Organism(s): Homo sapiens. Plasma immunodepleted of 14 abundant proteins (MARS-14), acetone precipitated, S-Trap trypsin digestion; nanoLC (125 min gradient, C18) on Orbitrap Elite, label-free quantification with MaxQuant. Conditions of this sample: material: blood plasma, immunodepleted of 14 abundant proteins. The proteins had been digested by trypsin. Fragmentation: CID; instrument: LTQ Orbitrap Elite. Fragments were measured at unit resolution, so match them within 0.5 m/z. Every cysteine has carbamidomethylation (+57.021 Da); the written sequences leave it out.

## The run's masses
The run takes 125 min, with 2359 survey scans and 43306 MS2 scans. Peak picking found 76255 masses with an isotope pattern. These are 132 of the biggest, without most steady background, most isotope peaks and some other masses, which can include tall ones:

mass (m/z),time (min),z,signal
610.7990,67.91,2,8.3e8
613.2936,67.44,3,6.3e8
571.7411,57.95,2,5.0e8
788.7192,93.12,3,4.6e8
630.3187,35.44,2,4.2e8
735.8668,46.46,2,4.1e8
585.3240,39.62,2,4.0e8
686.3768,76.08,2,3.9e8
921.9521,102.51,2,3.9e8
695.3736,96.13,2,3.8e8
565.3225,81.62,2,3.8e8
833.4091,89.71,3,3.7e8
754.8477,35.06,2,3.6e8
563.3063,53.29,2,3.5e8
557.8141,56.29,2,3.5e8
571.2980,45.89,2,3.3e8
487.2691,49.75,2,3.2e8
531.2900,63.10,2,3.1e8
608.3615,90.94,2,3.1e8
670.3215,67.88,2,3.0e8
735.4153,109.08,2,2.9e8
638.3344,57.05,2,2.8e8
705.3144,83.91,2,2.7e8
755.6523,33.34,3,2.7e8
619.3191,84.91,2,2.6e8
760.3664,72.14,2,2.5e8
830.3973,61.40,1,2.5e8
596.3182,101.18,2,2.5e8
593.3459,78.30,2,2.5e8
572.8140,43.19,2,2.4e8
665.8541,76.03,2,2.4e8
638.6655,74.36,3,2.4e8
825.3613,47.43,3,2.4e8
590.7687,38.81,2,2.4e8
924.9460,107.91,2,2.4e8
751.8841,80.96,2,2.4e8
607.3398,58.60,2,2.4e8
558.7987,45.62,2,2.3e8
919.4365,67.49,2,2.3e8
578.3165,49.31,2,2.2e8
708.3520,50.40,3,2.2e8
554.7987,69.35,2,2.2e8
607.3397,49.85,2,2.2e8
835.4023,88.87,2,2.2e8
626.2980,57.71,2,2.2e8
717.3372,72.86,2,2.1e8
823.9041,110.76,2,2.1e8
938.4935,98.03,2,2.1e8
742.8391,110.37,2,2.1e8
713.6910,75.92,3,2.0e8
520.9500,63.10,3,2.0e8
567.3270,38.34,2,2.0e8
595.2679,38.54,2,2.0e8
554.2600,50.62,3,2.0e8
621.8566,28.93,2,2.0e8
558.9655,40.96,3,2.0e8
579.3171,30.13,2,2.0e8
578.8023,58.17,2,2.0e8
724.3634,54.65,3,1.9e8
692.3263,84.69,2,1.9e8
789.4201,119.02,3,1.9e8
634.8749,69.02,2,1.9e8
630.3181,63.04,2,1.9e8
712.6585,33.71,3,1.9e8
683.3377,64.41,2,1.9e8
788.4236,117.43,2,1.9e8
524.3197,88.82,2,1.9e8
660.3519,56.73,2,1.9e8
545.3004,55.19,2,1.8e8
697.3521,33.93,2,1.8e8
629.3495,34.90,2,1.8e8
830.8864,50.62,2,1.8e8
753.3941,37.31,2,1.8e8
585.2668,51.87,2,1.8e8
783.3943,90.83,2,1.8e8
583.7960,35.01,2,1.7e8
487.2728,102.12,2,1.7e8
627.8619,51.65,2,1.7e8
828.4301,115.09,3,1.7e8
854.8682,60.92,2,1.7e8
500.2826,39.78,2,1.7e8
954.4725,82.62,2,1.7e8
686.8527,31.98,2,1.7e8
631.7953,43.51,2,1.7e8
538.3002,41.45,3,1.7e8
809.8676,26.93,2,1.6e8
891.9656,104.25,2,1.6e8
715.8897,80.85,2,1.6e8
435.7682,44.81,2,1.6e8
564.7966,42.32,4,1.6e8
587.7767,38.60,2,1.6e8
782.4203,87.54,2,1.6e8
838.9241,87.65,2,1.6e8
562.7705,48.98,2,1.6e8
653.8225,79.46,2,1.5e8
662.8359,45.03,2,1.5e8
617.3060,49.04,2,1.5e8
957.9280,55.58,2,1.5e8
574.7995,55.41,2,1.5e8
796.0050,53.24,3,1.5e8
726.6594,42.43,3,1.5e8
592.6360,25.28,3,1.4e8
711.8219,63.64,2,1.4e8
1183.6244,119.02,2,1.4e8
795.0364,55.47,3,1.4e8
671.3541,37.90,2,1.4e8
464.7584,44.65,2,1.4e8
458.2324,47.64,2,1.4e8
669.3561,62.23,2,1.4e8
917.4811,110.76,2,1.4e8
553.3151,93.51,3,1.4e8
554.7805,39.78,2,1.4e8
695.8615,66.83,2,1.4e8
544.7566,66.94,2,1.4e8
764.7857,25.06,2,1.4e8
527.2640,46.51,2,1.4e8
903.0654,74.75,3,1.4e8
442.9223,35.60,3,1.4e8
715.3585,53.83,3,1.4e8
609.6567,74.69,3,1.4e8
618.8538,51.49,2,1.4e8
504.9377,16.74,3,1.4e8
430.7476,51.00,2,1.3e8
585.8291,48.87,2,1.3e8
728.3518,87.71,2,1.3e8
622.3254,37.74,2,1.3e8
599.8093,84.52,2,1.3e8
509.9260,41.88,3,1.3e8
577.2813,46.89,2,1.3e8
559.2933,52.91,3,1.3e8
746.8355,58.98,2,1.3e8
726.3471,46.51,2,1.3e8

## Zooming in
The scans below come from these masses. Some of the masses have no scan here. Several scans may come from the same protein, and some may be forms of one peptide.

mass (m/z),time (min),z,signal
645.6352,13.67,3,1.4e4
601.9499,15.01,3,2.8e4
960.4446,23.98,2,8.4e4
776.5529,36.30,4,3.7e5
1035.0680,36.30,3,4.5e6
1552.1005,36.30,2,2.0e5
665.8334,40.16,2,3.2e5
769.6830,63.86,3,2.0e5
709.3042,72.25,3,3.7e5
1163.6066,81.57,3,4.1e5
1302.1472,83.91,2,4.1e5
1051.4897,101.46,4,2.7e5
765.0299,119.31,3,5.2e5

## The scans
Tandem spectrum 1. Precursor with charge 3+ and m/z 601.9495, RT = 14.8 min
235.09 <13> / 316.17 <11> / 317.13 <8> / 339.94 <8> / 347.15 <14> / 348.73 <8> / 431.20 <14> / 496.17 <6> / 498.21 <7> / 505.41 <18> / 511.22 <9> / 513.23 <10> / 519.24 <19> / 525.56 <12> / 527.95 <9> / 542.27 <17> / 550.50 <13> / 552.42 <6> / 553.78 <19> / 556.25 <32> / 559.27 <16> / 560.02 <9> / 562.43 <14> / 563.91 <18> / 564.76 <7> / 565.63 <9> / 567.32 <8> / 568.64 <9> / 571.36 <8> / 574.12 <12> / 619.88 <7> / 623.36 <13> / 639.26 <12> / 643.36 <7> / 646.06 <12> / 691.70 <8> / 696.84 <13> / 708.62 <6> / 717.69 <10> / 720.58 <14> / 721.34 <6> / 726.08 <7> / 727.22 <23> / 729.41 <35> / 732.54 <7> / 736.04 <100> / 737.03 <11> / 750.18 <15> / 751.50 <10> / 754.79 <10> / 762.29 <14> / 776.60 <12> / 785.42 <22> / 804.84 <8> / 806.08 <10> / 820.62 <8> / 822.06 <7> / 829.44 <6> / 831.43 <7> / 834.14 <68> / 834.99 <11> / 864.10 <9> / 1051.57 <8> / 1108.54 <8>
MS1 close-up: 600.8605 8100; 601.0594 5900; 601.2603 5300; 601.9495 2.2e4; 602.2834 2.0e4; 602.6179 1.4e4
Best match: HPVPQHGGPFCAGDATR
Confidence in the match: very likely, 90%
Protein: Properdin (CFP, P27918)
What each peak is:
  347.15 y_3
  519.24 y_5
  750.18 y_7
  498.21 y_9^2+
  1051.57 y_10
  1108.54 y_11
  623.36 y_12^2+
  736.04 y_14^2+
  785.42 y_15^2+
  834.14 y_16^2+
  556.25 y_16^3+
  235.09 b_2
  431.20 b_4
  559.27 b_5
  348.73 b_6^2+
  527.95 b_10^2+
  643.36 b_12^2+
  729.41 b_14^2+
  316.17 b_3-18
  542.27 b_5-17

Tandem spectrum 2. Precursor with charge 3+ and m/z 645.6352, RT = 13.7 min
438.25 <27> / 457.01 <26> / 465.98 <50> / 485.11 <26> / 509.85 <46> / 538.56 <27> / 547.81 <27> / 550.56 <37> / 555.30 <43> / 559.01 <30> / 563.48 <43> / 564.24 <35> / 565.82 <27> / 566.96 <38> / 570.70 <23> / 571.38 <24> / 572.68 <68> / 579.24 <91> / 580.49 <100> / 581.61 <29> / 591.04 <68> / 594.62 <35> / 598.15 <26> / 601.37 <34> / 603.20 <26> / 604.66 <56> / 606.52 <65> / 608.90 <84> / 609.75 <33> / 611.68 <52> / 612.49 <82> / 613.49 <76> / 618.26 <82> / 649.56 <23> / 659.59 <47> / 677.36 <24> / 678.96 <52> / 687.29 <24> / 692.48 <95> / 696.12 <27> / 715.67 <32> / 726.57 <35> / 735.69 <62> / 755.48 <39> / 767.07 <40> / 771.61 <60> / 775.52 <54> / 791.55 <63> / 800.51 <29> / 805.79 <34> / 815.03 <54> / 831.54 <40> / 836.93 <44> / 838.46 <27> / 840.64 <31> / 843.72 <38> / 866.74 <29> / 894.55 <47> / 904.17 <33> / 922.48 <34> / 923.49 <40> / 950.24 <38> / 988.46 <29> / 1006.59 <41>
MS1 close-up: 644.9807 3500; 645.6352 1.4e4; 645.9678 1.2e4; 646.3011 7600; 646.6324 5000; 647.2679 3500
Best match: KCHTCQNGGTVILM[Oxidation]DGK
Confidence in the match: very likely, 90%
Protein: Complement component C9 (C9, P02748)
What each peak is:
  465.98 y_4
  579.24 y_5
  692.48 y_6
  791.55 y_7
  1006.59 y_10
  755.48 y_14^2+
  904.17 y_16^2+
  603.20 y_16^3+
  687.29 b_5
  572.68 b_10^2+
  678.96 b_12^2+
  866.74 b_15^2+

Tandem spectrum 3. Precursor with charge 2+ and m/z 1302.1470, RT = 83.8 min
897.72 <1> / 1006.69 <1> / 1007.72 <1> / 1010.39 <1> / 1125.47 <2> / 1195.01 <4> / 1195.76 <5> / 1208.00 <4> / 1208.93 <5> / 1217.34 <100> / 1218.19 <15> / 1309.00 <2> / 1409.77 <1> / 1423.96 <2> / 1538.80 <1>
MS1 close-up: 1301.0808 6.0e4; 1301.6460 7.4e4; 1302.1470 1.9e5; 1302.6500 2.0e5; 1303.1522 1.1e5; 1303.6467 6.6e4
Best match: AVPPNNSNAAEDDLPTVELQ[Deamidated]GVVPR
Confidence in the match: long shot, 25%
Alternative assignments: AVPPNN[Deamidated]SNAAEDDLPTVELQGVVPR [long shot, 5%]; AVPPNNSN[Deamidated]AAEDDLPTVELQGVVPR [long shot, 5%]; AVPPN[Deamidated]NSNAAEDDLPTVELQGVVPR [long shot, 5%]; none of these [toss-up, 60%]
Localization is not certain.
Protein: Coagulation factor XIII A chain (F13A1, P00488), if the peptide is right
What each peak is for the leading candidate:
  1195.76 y_11
  1217.34 y_23^2+

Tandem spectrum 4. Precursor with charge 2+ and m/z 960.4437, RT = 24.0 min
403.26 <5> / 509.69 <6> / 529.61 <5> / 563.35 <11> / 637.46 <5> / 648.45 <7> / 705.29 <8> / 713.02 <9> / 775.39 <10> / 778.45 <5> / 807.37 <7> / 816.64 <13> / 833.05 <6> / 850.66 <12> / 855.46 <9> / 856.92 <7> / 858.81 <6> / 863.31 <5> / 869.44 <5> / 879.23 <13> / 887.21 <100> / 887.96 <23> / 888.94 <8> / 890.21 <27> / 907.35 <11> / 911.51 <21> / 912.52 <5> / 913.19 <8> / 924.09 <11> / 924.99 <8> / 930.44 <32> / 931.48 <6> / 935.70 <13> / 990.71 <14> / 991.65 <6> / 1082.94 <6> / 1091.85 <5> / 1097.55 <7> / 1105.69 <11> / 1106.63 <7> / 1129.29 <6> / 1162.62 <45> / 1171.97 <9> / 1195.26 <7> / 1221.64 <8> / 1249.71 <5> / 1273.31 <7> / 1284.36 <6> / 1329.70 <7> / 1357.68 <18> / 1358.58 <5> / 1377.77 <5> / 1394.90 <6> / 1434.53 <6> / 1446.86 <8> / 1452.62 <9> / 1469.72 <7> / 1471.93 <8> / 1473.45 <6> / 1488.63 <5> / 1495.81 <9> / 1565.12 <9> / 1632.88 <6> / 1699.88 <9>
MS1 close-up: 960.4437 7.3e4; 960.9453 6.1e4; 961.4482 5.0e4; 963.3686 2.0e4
Best match: KCHTCQN[Deamidated]GGTVILMDGK
Confidence in the match: toss-up, 45%
Alternative assignments: none of these [toss-up, 55%]
Protein: Complement component C9 (C9, P02748), if the peptide is right
What each peak is:
  563.35 y_5
  775.39 y_7
  990.71 y_10
  1105.69 y_11
  816.64 y_15^2+
  930.44 b_7
  1357.68 b_12
  1452.62 b_13-18
  1699.88 b_15-17
  1329.70 a_12
  887.21 b_16^2+ or y_16-18^2+
  931.48 b_7 13C
  991.65 y_10 13C
  1106.63 y_11 13C
  1358.58 b_12 13C

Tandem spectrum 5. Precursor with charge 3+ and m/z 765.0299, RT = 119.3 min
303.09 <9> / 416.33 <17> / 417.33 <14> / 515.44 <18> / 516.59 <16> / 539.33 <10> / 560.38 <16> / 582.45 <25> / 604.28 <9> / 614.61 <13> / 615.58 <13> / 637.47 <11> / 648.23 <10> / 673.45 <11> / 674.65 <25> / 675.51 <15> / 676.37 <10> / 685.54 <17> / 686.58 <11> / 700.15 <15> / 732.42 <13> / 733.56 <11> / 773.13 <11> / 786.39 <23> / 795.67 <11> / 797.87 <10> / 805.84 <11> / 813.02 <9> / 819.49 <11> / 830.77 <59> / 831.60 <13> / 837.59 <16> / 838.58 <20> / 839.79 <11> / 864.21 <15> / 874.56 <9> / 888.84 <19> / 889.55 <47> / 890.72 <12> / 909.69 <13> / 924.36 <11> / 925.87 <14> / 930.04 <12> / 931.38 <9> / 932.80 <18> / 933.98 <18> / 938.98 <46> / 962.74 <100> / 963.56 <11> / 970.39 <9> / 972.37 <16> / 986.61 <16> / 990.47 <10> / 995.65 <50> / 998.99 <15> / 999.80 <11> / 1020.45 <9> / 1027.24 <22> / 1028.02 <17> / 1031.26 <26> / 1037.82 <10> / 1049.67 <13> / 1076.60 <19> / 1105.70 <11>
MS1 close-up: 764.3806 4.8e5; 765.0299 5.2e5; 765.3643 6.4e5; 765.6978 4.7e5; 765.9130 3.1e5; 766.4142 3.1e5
Best match: [Formyl]-IVEGSDAEIGMSPWQVMLFR
Confidence in the match: very likely, 85%
Alternative assignments: none of these [long shot, 15%]
Protein: Prothrombin (F2, P00734)
What each peak is:
  962.74 y_17^2+
  1027.24 y_18^2+
  930.04 b_17^2+
  986.61 b_18^2+
  1076.60 y_8 or y_19^2+

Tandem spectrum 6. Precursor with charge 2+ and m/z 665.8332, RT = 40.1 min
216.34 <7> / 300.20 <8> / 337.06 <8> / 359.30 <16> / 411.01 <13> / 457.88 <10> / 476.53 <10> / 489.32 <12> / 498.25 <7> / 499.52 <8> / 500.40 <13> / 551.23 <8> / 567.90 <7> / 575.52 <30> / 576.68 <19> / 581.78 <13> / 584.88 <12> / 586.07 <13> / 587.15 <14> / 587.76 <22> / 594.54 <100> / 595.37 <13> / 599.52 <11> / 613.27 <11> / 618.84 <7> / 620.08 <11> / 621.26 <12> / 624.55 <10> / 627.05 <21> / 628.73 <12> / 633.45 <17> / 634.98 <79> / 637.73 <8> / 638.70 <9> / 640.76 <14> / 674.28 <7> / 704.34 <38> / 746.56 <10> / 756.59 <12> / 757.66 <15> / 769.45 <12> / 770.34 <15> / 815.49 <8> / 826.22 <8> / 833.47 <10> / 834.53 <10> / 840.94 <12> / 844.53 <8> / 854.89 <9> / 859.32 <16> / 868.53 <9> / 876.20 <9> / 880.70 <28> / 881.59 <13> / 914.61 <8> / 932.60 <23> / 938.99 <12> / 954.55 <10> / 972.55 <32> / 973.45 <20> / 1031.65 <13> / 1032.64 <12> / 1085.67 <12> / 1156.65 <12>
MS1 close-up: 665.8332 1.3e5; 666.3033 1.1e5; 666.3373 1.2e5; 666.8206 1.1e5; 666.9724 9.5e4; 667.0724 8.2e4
Best match: [Formyl]-DRVVEESELAR
Confidence in the match: likely, 80%
Alternative assignments: none of these [long shot, 20%]
Protein: Complement component C9 (C9, P02748), if the peptide is right
What each peak is:
  359.30 y_3
  575.52 y_5
  704.34 y_6
  833.47 y_7
  932.60 y_8
  1031.65 y_9
  594.54 y_10^2+
  300.20 b_2
  498.25 b_4
  756.59 b_6
  972.55 b_8
  1085.67 b_9
  1156.65 b_10
  914.61 y_8-18
  954.55 b_8-18
  815.49 y_7-18 or a_7
  973.45 b_8 13C

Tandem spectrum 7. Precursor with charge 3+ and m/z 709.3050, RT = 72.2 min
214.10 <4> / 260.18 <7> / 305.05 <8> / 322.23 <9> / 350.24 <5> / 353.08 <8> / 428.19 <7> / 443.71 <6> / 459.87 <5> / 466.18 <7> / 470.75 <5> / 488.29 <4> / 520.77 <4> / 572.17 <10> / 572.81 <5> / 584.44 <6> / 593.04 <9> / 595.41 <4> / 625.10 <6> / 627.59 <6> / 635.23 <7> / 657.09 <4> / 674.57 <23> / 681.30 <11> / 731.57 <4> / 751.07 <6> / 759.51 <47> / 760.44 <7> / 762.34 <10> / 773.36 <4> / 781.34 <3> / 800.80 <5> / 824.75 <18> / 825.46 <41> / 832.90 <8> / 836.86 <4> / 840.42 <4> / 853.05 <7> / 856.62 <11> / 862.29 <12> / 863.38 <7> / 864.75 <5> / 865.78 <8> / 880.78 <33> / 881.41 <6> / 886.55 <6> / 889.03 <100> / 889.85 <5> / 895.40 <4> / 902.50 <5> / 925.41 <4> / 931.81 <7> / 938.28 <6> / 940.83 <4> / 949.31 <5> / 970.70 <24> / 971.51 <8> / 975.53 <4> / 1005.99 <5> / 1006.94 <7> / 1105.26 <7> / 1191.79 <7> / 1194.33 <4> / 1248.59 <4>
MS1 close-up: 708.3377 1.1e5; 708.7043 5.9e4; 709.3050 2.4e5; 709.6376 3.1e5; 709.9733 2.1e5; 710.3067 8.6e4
Best match: WYQMGIVSWGEGCD[Dehydrated]RDGK
Confidence in the match: toss-up, 40%
Alternative assignments: WYQMGIVSWGEGCDRD[Dehydrated]GK [toss-up, 40%]; none of these [long shot, 20%]
Localization is not certain.
Protein: Prothrombin (F2, P00734)
What each peak is for the leading candidate:
  572.17 y_5
  975.53 y_9
  488.29 y_9^2+
  1248.59 y_11
  674.57 y_12^2+
  759.51 y_14^2+
  824.75 y_15^2+
  889.03 y_16^2+
  593.04 y_16^3+
  970.70 y_17^2+
  350.24 b_2
  305.05 b_4^2+
  762.34 b_6-17
  322.23 a_2

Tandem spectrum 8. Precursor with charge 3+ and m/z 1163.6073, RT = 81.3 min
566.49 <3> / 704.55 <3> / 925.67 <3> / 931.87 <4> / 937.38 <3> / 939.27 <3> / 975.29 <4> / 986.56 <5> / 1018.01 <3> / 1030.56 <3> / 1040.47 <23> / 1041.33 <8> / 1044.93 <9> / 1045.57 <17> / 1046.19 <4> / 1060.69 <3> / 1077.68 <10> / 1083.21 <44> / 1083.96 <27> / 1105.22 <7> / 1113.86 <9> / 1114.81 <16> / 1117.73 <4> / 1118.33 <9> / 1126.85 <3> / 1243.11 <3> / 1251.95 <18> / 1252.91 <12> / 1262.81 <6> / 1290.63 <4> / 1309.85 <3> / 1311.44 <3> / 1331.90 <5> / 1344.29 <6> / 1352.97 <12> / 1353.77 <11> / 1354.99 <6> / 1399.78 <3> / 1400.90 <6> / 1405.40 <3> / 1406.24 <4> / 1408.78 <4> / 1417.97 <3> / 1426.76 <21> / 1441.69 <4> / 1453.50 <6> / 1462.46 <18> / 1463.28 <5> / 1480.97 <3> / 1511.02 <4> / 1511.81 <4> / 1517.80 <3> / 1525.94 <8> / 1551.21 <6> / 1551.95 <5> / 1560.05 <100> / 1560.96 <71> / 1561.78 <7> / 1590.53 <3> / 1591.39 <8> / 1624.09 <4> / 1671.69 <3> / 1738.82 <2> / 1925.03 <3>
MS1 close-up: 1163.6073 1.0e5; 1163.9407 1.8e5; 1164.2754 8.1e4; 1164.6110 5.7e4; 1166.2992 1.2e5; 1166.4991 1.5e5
Best match: LKKPVAFSDYIHPVCLPDRETAASLLQ[Deamidated]AGYK
Confidence in the match: very likely, 85%
Alternative assignments: none of these [long shot, 15%]
Protein: Prothrombin (F2, P00734)
What each peak is:
  1408.78 y_13
  1045.57 y_19^2+
  1113.86 y_20^2+
  1251.95 y_22^2+
  1309.85 y_23^2+
  1352.97 y_24^2+
  1426.76 y_25^2+
  1462.46 y_26^2+
  1560.05 y_28^2+
  1083.21 y_29^3+
  566.49 b_5
  986.56 b_9
  1262.81 b_11
  1399.78 b_12
  1405.40 b_25^2+
  1590.53 b_29^2+

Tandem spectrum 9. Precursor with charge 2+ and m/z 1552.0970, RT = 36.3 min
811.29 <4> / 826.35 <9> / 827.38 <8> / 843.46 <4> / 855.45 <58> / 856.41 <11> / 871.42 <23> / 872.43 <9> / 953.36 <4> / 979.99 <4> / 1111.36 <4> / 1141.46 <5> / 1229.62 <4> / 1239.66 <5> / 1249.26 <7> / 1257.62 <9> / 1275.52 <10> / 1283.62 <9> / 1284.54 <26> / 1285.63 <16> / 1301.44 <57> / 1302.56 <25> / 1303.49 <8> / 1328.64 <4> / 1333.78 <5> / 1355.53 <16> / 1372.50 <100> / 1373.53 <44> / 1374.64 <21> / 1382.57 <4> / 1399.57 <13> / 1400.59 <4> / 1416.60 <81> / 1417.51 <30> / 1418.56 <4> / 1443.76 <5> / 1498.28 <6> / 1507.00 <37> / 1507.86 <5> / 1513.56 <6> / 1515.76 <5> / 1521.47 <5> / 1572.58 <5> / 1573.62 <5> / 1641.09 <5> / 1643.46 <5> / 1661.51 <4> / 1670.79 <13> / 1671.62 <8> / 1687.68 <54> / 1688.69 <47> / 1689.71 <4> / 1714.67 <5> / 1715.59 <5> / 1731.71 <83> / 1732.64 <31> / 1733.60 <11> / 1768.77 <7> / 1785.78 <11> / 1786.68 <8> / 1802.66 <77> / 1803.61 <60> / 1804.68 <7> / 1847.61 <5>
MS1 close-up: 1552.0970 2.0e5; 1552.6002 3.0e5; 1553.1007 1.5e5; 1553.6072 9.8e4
Best match: RQCVPTEPCEDAEDDCGNDFQCSTGR
Confidence in the match: very likely, 90%
Protein: Complement component C9 (C9, P02748)
What each peak is:
  855.45 y_7
  1141.46 y_10
  1301.44 y_11
  1416.60 y_12
  1731.71 y_15
  871.42 b_7
  1257.62 b_10
  1372.50 b_11
  1443.76 b_12
  1572.58 b_13
  1687.68 b_14
  1802.66 b_15
  953.36 y_8-17
  1283.62 y_11-18
  1284.54 y_11-17
  1399.57 y_12-17
  1513.56 y_13-18
  1714.67 y_15-17
  1111.36 b_9-17
  1239.66 b_10-18
  1355.53 b_11-17
  1670.79 b_14-17
  1785.78 b_15-17
  843.46 a_7
  1229.62 a_10
  856.41 y_7 13C
  872.43 b_7 13C
  1285.63 y_11-17 13C
  1302.56 y_11 13C
  1373.53 b_11 13C
  1400.59 y_12-17 13C
  1417.51 y_12 13C
  1573.62 b_13 13C
  1671.62 b_14-17 13C
  1688.69 b_14 13C
  1715.59 y_15-17 13C
  1732.64 y_15 13C
  1786.68 b_15-17 13C
  1803.61 b_15 13C

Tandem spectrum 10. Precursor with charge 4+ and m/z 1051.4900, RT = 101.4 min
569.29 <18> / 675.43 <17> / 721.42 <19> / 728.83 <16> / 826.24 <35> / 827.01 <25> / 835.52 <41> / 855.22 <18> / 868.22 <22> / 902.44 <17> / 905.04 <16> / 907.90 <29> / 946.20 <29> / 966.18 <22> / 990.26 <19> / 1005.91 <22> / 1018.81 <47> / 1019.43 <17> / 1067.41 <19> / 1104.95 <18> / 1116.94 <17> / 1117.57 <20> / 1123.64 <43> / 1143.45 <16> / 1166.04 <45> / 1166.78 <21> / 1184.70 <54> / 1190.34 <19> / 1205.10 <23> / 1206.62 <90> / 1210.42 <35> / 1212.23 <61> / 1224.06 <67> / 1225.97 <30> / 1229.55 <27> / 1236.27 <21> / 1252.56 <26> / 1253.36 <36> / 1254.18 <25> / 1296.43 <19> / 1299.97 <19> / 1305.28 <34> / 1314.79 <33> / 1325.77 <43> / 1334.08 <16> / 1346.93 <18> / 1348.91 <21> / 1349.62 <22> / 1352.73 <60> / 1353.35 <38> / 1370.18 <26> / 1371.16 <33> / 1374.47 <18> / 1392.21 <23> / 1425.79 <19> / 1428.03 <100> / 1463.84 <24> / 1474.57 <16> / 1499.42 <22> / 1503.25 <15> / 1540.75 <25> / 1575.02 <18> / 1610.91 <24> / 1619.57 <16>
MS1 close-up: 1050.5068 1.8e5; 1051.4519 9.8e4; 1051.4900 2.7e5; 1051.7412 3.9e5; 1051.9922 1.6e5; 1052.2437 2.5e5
Best match: VQQNVPSGTDTGDPQSKPLGDWAAGTMDPESSIFIEDAIK picked at isotope +1
Confidence in the match: likely, 70%
Alternative assignments: VQQNVPSGTDTGDPQ[Deamidated]SKPLGDWAAGTMDPESSIFIEDAIK [long shot, 5%]; none of these [long shot, 25%]
Deamidation and a 13C precursor both add about 1 Da.
Protein: Apolipoprotein L1 (APOL1, O14791), if the peptide is right
What each peak is for the leading candidate:
  835.52 y_7
  1348.91 y_12
  1463.84 y_13
  1296.43 y_24^2+
  1212.23 y_35^3+
  1325.77 y_38^3+
  569.29 b_5
  1184.70 b_12
  1190.34 b_23^2+
  1225.97 b_24^2+
  1370.18 b_27^2+
  1428.03 b_28^2+
  1540.75 b_30^2+

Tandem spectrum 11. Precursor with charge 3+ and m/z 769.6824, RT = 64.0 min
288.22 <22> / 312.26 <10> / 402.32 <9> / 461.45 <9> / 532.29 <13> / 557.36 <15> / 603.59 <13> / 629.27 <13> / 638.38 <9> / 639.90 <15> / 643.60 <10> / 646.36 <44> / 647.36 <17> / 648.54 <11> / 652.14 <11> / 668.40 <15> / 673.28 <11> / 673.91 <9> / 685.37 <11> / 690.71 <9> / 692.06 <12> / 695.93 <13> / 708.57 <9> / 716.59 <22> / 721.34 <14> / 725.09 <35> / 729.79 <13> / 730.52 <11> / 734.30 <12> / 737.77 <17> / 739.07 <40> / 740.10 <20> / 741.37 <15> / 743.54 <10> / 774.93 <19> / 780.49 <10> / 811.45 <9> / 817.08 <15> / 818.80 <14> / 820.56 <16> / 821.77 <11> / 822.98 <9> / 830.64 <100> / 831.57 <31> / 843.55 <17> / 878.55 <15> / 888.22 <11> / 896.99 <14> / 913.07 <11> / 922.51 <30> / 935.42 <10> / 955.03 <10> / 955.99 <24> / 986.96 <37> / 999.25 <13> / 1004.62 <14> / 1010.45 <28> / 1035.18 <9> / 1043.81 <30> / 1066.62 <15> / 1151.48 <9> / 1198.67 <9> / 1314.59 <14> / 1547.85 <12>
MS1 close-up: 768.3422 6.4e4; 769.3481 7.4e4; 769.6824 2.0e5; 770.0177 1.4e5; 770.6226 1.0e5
Best match: GYDQSAYDGKDYIALN[Deamidated]EDLR
Confidence in the match: long shot, 20%
Alternative assignments: GYDQ[Deamidated]SAYDGKDYIALNEDLR [long shot, 10%]; none of these [likely, 70%]
Localization is not certain.
Protein: HLA class I histocompatibility antigen, C alpha chain (HLA-C, P10321), if the peptide is right
What each peak is for the leading candidate:
  288.22 y_2
  532.29 y_4
  843.55 y_14^2+
  922.51 y_16^2+
  986.96 y_17^2+
  1043.81 y_18^2+
  739.07 b_13^2+
  1547.85 b_14
  830.64 b_15^2+
  1010.45 b_18^2+
  629.27 y_5-18
  1035.18 y_18-18^2+
  673.28 b_12-18^2+

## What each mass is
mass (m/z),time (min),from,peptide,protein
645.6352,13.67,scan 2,KCHTCQNGGTVILM[Oxidation]DGK,C9
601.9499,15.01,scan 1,HPVPQHGGPFCAGDATR,CFP
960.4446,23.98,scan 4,KCHTCQN[Deamidated]GGTVILMDGK (only a guess),"C9, if the peptide is right"
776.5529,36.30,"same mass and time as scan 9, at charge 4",RQCVPTEPCEDAEDDCGNDFQCSTGR,C9
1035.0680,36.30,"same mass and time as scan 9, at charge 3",RQCVPTEPCEDAEDDCGNDFQCSTGR,C9
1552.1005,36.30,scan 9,RQCVPTEPCEDAEDDCGNDFQCSTGR,C9
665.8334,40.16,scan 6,[Formyl]-DRVVEESELAR (uncertain),"C9, if the peptide is right"
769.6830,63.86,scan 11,GYDQSAYDGKDYIALN[Deamidated]EDLR (only a guess),"HLA-C, if the peptide is right"
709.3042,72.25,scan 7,WYQMGIVSWGEGCD[Dehydrated]RDGK (site uncertain),F2
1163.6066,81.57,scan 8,LKKPVAFSDYIHPVCLPDRETAASLLQ[Deamidated]AGYK,F2
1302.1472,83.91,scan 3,AVPPNNSNAAEDDLPTVELQ[Deamidated]GVVPR (only a guess),"F13A1, if the peptide is right"
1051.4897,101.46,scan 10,VQQNVPSGTDTGDPQSKPLGDWAAGTMDPESSIFIEDAIK picked at isotope +1 (uncertain),"APOL1, if the peptide is right"
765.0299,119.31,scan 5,[Formyl]-IVEGSDAEIGMSPWQVMLFR,F2

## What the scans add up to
- Scans 2 and 9: 2 peptides of Complement component C9 (C9, P02748). These scans cover residues 86-111 and 509-525 of its 559 residues. Scans 4 and 6 may belong here too.
- Scans 5, 7 and 8: 3 peptides of Prothrombin (F2, P00734). These scans cover residues 364-383, 468-498 and 582-599 of its 622 residues.